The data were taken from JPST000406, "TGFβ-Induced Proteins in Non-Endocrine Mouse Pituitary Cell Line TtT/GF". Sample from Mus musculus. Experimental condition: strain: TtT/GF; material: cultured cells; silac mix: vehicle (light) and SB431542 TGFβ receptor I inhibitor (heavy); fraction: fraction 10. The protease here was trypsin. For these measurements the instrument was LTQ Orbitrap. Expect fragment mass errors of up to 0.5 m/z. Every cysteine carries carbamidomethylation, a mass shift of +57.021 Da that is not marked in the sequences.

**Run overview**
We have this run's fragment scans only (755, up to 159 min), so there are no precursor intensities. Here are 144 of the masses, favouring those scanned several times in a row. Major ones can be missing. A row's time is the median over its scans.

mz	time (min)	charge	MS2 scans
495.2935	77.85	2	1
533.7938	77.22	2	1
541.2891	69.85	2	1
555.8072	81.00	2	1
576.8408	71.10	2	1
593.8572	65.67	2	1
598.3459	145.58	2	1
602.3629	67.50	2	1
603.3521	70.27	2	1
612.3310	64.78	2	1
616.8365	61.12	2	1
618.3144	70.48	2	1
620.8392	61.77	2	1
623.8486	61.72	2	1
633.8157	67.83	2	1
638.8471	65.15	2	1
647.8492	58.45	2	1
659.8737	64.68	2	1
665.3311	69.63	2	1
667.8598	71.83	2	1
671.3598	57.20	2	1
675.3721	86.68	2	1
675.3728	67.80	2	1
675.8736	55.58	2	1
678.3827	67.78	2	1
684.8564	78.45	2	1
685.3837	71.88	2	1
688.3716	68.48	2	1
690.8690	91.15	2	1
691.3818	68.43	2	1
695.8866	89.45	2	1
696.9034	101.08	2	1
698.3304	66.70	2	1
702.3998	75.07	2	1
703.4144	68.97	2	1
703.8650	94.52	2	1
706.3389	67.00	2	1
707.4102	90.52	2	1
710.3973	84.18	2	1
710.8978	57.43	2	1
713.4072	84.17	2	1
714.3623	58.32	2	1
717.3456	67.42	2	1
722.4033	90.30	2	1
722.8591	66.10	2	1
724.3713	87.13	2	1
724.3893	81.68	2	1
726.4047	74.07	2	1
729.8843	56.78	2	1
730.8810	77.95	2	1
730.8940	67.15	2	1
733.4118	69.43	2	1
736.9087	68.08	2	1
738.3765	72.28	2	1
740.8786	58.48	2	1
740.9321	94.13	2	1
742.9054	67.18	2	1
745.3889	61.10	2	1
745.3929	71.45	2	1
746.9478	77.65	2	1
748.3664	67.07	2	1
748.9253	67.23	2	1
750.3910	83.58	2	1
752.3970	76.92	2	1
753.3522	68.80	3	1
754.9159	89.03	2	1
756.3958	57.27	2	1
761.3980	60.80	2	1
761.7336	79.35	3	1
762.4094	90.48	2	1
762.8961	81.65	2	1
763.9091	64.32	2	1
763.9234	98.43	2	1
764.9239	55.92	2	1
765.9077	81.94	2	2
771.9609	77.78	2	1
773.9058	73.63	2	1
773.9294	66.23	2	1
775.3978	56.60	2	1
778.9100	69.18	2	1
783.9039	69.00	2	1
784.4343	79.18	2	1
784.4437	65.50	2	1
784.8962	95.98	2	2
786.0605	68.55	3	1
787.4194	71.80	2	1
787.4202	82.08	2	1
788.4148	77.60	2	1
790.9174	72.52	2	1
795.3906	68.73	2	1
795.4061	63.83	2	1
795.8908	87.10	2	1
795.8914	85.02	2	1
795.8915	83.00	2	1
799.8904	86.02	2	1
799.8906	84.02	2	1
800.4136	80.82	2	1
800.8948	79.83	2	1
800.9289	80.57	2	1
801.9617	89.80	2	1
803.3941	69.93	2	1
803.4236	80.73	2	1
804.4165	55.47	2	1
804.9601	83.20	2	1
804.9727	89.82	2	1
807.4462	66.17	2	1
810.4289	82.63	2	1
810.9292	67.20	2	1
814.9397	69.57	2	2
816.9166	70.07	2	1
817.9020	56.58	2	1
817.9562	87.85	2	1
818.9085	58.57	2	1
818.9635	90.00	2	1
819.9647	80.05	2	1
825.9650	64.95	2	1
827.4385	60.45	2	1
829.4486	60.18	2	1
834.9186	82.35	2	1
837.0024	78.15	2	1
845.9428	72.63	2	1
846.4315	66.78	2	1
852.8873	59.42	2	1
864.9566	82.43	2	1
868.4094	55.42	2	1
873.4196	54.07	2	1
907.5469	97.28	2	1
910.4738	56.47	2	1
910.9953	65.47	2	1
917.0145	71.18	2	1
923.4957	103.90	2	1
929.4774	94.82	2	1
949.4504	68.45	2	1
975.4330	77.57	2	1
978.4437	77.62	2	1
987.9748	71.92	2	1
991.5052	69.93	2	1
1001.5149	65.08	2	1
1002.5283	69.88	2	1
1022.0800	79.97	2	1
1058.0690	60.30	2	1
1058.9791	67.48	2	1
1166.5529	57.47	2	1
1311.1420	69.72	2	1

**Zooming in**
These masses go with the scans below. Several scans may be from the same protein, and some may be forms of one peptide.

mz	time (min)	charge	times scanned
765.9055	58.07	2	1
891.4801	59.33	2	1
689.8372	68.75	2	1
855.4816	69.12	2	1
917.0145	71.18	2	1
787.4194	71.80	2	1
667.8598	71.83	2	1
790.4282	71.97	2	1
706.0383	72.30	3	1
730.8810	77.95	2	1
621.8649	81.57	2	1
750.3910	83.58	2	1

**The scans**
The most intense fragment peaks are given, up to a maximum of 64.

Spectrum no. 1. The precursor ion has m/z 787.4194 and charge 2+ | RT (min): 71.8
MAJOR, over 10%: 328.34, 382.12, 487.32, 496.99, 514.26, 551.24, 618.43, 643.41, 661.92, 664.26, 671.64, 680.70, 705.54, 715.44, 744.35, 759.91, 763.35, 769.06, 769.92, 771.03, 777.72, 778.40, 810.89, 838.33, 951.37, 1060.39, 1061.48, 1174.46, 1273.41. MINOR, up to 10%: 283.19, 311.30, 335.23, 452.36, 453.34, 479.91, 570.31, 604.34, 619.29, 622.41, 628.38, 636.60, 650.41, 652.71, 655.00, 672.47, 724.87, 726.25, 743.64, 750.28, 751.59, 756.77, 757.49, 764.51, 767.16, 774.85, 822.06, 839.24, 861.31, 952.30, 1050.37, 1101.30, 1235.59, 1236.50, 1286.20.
Call: VNSVNPTVVLTDMGK (99%)
Labelled peaks:
m/z 283.19: b(3)-H2O
m/z 335.23: y(3)
m/z 382.12: b(4)-H2O or y(7)++
m/z 496.99: b(5)-NH3
m/z 514.26: b(5)
m/z 551.24: y(5)
m/z 628.38: y(12)-H2O++
m/z 664.26: y(6)
m/z 680.70: y(13)++
m/z 763.35: y(7)
m/z 764.51: y(7) isotope
m/z 778.40: precursor-H2O++
m/z 1060.39: y(10)
m/z 1061.48: y(10) isotope
m/z 1174.46: y(11)
m/z 1273.41: y(12)

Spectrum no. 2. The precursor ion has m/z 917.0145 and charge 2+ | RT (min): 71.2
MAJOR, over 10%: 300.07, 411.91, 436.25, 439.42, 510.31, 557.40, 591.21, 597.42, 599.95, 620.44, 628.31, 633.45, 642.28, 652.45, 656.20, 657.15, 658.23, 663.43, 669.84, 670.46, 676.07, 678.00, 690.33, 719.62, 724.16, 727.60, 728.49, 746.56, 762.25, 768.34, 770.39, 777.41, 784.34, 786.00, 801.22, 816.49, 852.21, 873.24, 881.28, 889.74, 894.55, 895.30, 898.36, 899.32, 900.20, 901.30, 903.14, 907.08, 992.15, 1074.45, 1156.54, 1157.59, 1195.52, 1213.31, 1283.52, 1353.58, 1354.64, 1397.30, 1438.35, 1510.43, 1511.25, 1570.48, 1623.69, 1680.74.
Call: YVDTPFGK(+6.02)PSDALILGK(+6.02) (99%)
Labelled peaks:
m/z 411.91: y(8)++
m/z 436.25: y(4)
m/z 620.44: y(6)
m/z 678.00: y(13)++
m/z 728.49: y(14)++
m/z 762.25: b(7)-H2O
m/z 786.00: y(15)++
m/z 1195.52: b(11)-H2O
m/z 1213.31: b(11)
m/z 1354.64: y(13)
m/z 1510.43: b(14)
m/z 1511.25: b(14) isotope
m/z 1623.69: b(15)
m/z 1680.74: b(16)

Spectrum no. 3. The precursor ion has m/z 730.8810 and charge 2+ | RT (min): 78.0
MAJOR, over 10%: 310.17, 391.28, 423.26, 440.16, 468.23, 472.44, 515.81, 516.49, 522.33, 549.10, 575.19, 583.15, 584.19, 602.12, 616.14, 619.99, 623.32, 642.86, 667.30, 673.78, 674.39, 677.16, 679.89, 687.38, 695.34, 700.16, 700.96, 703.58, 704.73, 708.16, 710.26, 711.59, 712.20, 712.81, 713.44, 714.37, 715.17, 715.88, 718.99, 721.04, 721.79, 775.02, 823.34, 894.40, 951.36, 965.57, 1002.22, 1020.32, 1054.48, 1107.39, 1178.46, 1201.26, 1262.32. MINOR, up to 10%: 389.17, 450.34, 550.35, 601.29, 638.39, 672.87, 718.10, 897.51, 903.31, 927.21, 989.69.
Call: TGTFCALSTVLER(+6.02) (99%)
Labelled peaks:
m/z 310.17: y(2)
m/z 389.17: b(4)-H2O
m/z 423.26: y(3)
m/z 522.33: y(4)
m/z 549.10: b(5)-H2O
m/z 601.29: y(10)++
m/z 623.32: y(5)
m/z 710.26: y(6)
m/z 823.34: y(7)
m/z 894.40: y(8)
m/z 1020.32: b(10)-H2O
m/z 1054.48: y(9)

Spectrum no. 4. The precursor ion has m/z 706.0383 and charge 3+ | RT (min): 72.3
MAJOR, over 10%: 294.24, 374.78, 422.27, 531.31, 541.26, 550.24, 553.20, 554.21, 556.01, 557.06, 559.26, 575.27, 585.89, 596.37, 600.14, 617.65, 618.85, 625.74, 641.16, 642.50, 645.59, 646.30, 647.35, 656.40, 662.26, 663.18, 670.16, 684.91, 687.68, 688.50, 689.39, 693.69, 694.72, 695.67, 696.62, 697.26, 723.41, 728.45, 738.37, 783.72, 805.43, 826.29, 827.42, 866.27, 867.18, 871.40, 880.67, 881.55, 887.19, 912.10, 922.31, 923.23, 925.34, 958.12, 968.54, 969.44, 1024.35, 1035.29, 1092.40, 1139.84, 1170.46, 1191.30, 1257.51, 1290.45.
Call: TGPCPQGPAPEVVIYQQLR(+6.02) (90%)
Labelled peaks:
m/z 294.24: y(2)
m/z 422.27: y(3)
m/z 550.24: y(4)
m/z 596.37: b(12)++
m/z 625.74: y(10)++
m/z 641.16: b(6)
m/z 645.59: b(13)++
m/z 670.16: a(7)
m/z 738.37: y(13)++
m/z 783.72: b(15)++
m/z 826.29: y(6)
m/z 827.42: y(6) isotope
m/z 866.27: b(9)
m/z 912.10: b(17)++
m/z 925.34: y(7)
m/z 968.54: b(18)++
m/z 1024.35: y(8)
m/z 1092.40: b(11)
m/z 1191.30: b(12)
m/z 1290.45: b(13)

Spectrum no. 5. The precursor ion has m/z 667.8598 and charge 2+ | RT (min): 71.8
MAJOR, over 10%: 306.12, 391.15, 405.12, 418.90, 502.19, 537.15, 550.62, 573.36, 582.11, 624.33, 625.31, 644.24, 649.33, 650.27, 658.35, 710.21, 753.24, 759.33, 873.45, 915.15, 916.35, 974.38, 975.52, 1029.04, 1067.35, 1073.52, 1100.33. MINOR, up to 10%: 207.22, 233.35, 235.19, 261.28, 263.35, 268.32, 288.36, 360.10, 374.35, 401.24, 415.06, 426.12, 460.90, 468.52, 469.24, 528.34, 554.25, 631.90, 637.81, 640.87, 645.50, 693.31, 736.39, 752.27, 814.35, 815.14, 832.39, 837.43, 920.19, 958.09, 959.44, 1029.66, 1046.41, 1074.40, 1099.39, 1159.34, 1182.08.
Call: YAALYQPLFDK(+6.02) (99%)
Labelled peaks:
m/z 306.12: b(3)
m/z 391.15: a(4)
m/z 415.06: y(3)
m/z 528.34: y(4)
m/z 550.62: y(9)++
m/z 582.11: b(5)
m/z 625.31: y(5)
m/z 658.35: precursor-H2O++
m/z 693.31: b(6)-NH3
m/z 710.21: b(6)
m/z 753.24: y(6)
m/z 916.35: y(7)
m/z 920.19: b(8)
m/z 1067.35: b(9)
m/z 1100.33: y(9)

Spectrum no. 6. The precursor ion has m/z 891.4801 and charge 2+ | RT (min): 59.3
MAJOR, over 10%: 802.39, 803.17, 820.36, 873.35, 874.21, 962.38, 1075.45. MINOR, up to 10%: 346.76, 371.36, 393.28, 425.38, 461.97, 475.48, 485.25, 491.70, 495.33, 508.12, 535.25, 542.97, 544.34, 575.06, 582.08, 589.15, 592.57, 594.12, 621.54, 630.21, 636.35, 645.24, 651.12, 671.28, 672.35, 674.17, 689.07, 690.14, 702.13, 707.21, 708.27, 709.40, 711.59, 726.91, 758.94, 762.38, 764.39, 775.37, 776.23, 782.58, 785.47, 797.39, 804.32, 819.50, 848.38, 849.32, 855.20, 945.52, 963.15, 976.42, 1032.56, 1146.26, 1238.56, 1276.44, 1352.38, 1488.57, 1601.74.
Call: ISQTNYIPTQQDVLR(+6.02) (99%)
Labelled peaks:
m/z 544.34: b(5)
m/z 636.35: y(5)
m/z 689.07: b(6)-H2O
m/z 707.21: b(6)
m/z 708.27: b(6) isotope
m/z 802.39: b(7)-H2O
m/z 803.17: b(7)-NH3
m/z 804.32: b(7)-NH3 isotope
m/z 820.36: b(7)
m/z 848.38: y(7)-NH3
m/z 962.38: y(8)
m/z 1075.45: y(9)
m/z 1238.56: y(10)
m/z 1601.74: b(14)

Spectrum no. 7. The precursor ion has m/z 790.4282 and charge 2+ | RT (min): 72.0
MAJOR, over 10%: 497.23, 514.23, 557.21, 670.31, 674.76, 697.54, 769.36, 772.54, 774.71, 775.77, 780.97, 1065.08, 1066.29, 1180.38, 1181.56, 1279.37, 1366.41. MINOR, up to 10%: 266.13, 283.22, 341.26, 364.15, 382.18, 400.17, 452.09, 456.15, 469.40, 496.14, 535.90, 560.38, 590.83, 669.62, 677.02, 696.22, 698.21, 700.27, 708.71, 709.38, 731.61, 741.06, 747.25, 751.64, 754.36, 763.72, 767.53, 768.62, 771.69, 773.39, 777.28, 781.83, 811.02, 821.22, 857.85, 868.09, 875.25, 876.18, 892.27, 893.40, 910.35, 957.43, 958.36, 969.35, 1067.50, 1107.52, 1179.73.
Against scan 1, this peptide measures about 6.02 Da heavier. Recurring here: that scan's b(5). Moved by the same mass: that scan's y(3) to 341.26, y(5) to 557.21, y(6) to 670.31, y(7) to 769.36, y(10) to 1066.29.
Call: VNSVNPTVVLTDMGK(+6.02) (99%)
Labelled peaks:
m/z 283.22: b(3)-H2O
m/z 341.26: y(3)
m/z 382.18: b(4)-H2O
m/z 400.17: b(4)
m/z 456.15: y(4)
m/z 496.14: b(5)-H2O
m/z 497.23: b(5)-NH3
m/z 514.23: b(5)
m/z 557.21: y(5)
m/z 590.83: y(11)++
m/z 670.31: y(6)
m/z 674.76: y(13)-H2O++
m/z 769.36: y(7)
m/z 780.97: precursor-H2O++
m/z 893.40: b(9)-NH3
m/z 910.35: b(9)
m/z 1066.29: y(10)
m/z 1107.52: b(11)-NH3
m/z 1180.38: y(11)
m/z 1181.56: y(11) isotope

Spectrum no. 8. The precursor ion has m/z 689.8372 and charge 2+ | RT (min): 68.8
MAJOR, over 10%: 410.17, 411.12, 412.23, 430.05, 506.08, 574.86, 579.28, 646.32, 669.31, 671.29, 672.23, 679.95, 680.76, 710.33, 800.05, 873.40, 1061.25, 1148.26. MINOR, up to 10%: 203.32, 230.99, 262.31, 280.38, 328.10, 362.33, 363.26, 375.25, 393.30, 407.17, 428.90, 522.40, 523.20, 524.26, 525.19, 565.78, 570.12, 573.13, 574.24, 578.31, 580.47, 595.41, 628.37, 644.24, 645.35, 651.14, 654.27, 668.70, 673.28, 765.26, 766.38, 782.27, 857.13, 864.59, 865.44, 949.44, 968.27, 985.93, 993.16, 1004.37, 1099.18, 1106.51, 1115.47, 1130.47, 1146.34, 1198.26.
Call: MVSGMYMGELVR(+6.02) (99%)
Labelled peaks:
m/z 230.99: b(2)
m/z 393.30: y(3)
m/z 506.08: b(5)
m/z 522.40: y(4)
m/z 565.78: y(10)-H2O++
m/z 574.86: y(10)++
m/z 579.28: y(5)
m/z 580.47: y(5) isotope
m/z 651.14: b(6)-H2O
m/z 669.31: b(6)
m/z 710.33: y(6)
m/z 782.27: b(7)-H2O
m/z 800.05: b(7)
m/z 857.13: b(8)
m/z 873.40: y(7)
m/z 968.27: b(9)-H2O
m/z 1004.37: y(8)
m/z 1061.25: y(9)
m/z 1130.47: y(10)-H2O
m/z 1148.26: y(10)
m/z 1198.26: b(11)

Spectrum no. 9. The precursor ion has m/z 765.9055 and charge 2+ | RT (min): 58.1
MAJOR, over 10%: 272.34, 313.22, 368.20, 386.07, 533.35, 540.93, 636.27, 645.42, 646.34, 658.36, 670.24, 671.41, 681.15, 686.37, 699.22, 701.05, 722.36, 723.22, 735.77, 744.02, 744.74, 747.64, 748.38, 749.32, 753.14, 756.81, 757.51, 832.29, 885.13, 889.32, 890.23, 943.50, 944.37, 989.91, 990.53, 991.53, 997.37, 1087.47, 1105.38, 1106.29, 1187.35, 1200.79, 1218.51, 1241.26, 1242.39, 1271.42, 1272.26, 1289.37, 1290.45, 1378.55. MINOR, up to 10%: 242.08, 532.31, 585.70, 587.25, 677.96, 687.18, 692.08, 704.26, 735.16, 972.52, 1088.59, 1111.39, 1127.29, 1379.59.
Call: LQALDTGWNELHK(+6.02) (99%)
Labelled peaks:
m/z 242.08: b(2)
m/z 532.31: y(4)
m/z 645.42: y(11)++
m/z 699.22: b(7)
m/z 756.81: precursor-H2O++
m/z 832.29: y(6)
m/z 889.32: y(7)
m/z 890.23: y(7) isotope
m/z 990.53: y(8)
m/z 991.53: y(8) isotope
m/z 1105.38: y(9)
m/z 1106.29: y(9) isotope
m/z 1111.39: b(10)-NH3
m/z 1218.51: y(10)
m/z 1289.37: y(11)
m/z 1290.45: y(11) isotope
m/z 1378.55: b(12)
m/z 1379.59: b(12) isotope

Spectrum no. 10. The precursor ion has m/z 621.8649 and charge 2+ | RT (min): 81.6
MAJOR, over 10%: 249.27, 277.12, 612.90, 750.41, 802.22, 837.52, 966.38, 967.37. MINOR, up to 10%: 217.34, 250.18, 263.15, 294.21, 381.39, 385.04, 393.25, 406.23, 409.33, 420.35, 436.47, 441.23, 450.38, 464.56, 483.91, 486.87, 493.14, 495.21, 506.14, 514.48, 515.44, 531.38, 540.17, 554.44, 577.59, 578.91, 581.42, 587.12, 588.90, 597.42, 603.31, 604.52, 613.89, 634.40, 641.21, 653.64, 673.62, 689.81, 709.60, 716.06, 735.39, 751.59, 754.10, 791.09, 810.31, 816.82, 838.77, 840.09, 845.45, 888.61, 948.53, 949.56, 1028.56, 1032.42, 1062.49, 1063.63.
Call: YIESPVLFLR(+6.02) (99%)
Labelled peaks:
m/z 249.27: a(2)
m/z 277.12: b(2)
m/z 294.21: y(2)
m/z 406.23: b(3)
m/z 441.23: y(3)
m/z 493.14: b(4)
m/z 554.44: y(4)
m/z 612.90: precursor-H2O++
m/z 750.41: y(6)
m/z 751.59: y(6) isotope
m/z 802.22: b(7)
m/z 837.52: y(7)
m/z 948.53: y(8)-H2O
m/z 966.38: y(8)
m/z 967.37: y(8) isotope

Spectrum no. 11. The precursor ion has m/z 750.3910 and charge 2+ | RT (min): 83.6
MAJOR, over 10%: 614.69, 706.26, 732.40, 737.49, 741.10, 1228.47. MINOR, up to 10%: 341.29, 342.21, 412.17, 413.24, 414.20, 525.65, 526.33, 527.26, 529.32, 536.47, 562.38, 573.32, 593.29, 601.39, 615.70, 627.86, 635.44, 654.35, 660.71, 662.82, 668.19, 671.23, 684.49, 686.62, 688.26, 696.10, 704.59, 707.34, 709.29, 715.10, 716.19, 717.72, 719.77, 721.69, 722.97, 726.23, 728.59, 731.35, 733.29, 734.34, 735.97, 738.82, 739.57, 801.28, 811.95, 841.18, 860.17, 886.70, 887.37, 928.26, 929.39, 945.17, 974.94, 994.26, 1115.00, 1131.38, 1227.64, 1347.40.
Call: SAIPAMQLDCFIK(+6.02) (99%)
Labelled peaks:
m/z 412.17: a(5)
m/z 413.24: y(3)
m/z 414.20: y(3) isotope
m/z 573.32: y(4)
m/z 614.69: y(10)++
m/z 688.26: y(5)
m/z 741.10: precursor-H2O++
m/z 801.28: y(6)
m/z 929.39: y(7)
m/z 1228.47: y(10)
m/z 1347.40: b(12)

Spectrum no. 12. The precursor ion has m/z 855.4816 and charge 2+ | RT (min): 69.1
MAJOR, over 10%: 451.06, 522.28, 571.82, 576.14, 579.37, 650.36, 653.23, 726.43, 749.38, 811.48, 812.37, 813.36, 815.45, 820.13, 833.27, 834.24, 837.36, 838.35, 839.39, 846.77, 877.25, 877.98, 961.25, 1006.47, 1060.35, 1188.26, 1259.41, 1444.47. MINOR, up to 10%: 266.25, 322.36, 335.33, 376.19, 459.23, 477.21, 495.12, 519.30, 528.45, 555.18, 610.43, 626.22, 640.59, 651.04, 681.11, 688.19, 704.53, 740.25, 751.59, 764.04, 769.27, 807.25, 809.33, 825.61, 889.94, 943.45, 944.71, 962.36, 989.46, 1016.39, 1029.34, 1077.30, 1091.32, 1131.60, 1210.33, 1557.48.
Call: VIYQSLEGAVQAGQLK(+6.02) (99%)
Labelled peaks:
m/z 451.06: y(4)
m/z 522.28: y(5)
m/z 650.36: y(6)
m/z 740.25: y(14)-H2O++
m/z 749.38: y(7) or y(14)++
m/z 820.13: y(8)
m/z 833.27: b(7)
m/z 834.24: b(7) isotope
m/z 877.25: y(9)
m/z 943.45: b(9)-H2O
m/z 961.25: b(9)
m/z 962.36: b(9) isotope
m/z 1006.47: y(10)
m/z 1060.35: b(10)
m/z 1188.26: b(11)
m/z 1259.41: b(12)
m/z 1444.47: b(14)
m/z 1557.48: b(15)

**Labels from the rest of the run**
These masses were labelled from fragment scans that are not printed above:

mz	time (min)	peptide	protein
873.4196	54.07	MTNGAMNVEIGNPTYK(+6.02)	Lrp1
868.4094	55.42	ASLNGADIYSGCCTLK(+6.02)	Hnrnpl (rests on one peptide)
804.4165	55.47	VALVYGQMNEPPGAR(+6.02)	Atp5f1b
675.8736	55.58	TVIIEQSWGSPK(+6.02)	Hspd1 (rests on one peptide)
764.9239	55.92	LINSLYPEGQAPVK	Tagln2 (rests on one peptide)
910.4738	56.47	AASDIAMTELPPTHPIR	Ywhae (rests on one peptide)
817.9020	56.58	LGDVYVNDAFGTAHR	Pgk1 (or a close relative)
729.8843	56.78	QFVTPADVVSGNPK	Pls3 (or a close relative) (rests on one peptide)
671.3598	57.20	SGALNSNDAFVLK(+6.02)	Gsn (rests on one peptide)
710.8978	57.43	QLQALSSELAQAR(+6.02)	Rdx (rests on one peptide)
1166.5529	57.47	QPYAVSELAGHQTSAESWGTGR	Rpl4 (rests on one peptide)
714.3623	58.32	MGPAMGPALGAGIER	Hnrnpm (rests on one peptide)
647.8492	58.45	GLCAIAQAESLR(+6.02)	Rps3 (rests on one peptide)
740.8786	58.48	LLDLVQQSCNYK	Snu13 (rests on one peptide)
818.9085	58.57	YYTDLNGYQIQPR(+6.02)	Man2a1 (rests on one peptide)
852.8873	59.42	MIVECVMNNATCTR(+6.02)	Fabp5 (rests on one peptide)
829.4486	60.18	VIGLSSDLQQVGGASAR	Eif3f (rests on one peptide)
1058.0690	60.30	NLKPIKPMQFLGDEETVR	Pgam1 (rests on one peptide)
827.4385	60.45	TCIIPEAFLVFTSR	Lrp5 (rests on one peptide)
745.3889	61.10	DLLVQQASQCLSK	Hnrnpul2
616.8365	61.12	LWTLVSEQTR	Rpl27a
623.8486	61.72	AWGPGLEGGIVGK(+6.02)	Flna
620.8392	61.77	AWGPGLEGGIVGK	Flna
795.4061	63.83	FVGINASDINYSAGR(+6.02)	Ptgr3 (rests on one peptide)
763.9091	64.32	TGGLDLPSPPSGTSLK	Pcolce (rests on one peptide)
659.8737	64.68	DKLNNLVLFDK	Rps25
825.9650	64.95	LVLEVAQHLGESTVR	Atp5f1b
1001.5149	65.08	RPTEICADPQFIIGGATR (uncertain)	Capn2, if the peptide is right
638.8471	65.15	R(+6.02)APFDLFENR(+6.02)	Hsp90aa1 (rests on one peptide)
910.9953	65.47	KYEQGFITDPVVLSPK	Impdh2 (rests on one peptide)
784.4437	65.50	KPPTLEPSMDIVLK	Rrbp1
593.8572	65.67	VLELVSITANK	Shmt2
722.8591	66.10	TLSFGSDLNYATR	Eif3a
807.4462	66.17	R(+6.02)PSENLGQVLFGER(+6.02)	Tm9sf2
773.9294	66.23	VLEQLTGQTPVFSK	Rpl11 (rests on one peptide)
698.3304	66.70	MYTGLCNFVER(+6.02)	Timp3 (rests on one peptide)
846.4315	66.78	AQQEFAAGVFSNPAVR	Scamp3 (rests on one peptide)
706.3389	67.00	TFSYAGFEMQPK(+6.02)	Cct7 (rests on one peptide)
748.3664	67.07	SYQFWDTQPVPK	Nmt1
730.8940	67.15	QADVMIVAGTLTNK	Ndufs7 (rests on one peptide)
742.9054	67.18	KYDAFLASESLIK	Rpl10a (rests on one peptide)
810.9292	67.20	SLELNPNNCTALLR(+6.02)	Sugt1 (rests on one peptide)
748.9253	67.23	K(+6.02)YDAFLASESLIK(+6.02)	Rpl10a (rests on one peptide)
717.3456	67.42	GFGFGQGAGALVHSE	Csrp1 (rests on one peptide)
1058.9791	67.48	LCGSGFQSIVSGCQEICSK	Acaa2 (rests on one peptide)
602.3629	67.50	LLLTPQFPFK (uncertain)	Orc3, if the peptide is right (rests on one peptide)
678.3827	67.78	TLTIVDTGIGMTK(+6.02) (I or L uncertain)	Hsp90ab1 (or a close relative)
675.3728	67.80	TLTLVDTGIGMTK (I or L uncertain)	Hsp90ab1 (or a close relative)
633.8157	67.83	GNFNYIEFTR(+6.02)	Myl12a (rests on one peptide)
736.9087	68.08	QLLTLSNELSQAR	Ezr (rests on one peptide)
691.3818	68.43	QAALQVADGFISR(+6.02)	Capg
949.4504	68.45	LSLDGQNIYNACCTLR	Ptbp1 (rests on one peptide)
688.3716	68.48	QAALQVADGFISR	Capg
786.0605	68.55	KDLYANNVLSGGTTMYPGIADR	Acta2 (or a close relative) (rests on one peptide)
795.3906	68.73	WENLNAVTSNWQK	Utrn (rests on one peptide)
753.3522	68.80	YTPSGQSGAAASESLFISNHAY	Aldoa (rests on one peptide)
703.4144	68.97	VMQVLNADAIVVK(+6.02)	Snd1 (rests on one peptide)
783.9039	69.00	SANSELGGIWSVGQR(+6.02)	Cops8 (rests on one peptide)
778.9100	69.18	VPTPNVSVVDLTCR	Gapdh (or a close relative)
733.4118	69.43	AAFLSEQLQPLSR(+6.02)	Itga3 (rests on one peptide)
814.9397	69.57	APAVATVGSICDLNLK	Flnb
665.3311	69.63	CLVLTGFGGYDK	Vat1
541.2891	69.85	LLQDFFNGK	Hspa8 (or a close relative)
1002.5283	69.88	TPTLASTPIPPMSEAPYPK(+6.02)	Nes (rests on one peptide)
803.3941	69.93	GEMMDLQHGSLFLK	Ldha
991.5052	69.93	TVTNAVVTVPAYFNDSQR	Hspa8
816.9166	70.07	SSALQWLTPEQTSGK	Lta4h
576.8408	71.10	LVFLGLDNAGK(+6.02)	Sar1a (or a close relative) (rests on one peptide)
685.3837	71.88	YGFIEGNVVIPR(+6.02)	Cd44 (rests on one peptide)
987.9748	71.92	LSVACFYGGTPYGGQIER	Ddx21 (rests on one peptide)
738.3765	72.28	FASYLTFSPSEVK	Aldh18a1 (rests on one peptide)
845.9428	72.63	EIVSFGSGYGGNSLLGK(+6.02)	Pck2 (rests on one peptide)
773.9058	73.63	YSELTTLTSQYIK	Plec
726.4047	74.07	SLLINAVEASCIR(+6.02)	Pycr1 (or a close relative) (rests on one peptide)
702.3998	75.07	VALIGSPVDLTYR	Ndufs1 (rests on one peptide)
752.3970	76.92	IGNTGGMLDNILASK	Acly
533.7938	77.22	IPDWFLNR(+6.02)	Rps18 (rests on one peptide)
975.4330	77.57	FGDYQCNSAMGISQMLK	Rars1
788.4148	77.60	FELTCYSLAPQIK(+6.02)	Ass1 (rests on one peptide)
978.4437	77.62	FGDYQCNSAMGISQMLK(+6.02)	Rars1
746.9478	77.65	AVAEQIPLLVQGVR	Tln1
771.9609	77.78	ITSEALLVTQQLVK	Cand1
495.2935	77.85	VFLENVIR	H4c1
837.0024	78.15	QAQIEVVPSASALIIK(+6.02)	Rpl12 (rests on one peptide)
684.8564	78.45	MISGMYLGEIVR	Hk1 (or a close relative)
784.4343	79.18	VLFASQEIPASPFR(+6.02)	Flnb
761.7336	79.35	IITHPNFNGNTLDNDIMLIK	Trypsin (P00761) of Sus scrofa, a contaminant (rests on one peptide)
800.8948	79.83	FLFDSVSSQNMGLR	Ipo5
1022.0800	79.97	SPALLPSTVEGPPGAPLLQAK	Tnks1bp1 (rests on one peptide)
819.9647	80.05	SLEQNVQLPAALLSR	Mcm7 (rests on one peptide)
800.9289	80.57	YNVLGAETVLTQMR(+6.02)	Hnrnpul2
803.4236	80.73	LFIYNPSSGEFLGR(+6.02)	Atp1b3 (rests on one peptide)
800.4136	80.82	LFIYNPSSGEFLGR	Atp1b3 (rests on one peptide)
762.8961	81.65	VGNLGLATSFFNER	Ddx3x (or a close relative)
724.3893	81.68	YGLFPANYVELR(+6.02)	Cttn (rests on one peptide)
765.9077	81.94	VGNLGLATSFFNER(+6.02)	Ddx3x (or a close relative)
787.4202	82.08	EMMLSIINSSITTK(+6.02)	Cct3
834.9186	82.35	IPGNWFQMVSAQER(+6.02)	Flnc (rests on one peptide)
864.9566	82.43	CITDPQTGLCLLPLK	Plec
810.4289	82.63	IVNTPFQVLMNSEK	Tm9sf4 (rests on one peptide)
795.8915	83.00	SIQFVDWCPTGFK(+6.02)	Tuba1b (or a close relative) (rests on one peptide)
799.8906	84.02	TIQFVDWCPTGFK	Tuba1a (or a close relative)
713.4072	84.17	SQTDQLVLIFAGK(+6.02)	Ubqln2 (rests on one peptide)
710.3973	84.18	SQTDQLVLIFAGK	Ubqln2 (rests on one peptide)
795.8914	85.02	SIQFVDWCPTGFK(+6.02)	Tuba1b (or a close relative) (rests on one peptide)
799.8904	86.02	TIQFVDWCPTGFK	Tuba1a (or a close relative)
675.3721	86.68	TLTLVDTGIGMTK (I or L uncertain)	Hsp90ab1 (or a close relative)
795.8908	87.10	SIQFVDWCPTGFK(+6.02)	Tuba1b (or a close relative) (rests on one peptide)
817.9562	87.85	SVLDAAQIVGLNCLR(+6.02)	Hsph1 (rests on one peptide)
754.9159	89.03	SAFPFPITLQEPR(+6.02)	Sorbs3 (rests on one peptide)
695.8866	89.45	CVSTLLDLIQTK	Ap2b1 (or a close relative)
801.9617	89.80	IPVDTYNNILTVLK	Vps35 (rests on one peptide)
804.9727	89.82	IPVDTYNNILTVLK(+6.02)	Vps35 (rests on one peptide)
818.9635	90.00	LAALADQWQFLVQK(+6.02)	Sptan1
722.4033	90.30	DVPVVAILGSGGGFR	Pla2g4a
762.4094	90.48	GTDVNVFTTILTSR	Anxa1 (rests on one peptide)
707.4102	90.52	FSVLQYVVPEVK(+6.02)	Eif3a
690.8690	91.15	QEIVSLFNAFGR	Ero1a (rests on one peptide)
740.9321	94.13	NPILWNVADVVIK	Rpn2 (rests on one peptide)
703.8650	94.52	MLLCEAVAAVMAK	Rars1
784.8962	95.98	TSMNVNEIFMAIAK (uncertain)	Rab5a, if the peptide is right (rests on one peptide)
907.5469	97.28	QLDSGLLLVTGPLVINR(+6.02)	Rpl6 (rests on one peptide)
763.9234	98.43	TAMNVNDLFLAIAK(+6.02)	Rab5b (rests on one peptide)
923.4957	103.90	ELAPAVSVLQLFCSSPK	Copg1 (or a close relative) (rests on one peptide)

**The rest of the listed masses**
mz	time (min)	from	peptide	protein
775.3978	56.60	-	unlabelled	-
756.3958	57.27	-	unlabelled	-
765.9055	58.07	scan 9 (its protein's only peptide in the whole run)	LQALDTGWNELHK(+6.02)	Sptbn1 (rests on one peptide)
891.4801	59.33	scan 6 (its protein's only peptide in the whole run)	ISQTNYIPTQQDVLR(+6.02)	Gnai3 (rests on one peptide)
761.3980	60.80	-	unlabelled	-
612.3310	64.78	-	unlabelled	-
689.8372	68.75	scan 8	MVSGMYMGELVR(+6.02)	Hk1
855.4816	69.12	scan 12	VIYQSLEGAVQAGQLK(+6.02)	Plec
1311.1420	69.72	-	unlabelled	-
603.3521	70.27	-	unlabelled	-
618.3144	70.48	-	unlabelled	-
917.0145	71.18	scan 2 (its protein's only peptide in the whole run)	YVDTPFGK(+6.02)PSDALILGK(+6.02)	Mtap (rests on one peptide)
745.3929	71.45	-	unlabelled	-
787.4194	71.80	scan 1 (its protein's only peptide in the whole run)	VNSVNPTVVLTDMGK	Cbr2 (rests on one peptide)
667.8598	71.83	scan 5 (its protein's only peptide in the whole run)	YAALYQPLFDK(+6.02)	Nap1l4 (rests on one peptide)
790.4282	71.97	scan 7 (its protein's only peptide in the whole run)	VNSVNPTVVLTDMGK(+6.02)	Cbr2 (rests on one peptide)
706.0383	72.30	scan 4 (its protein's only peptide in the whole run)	TGPCPQGPAPEVVIYQQLR(+6.02)	Ptgr1 (rests on one peptide)
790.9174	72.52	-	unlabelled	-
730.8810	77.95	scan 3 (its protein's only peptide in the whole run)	TGTFCALSTVLER(+6.02)	Ptpra (rests on one peptide)
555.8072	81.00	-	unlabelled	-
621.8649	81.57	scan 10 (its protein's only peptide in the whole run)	YIESPVLFLR(+6.02)	Ttll12 (rests on one peptide)
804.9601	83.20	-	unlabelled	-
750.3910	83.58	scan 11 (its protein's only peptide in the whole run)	SAIPAMQLDCFIK(+6.02)	Pef1 (rests on one peptide)
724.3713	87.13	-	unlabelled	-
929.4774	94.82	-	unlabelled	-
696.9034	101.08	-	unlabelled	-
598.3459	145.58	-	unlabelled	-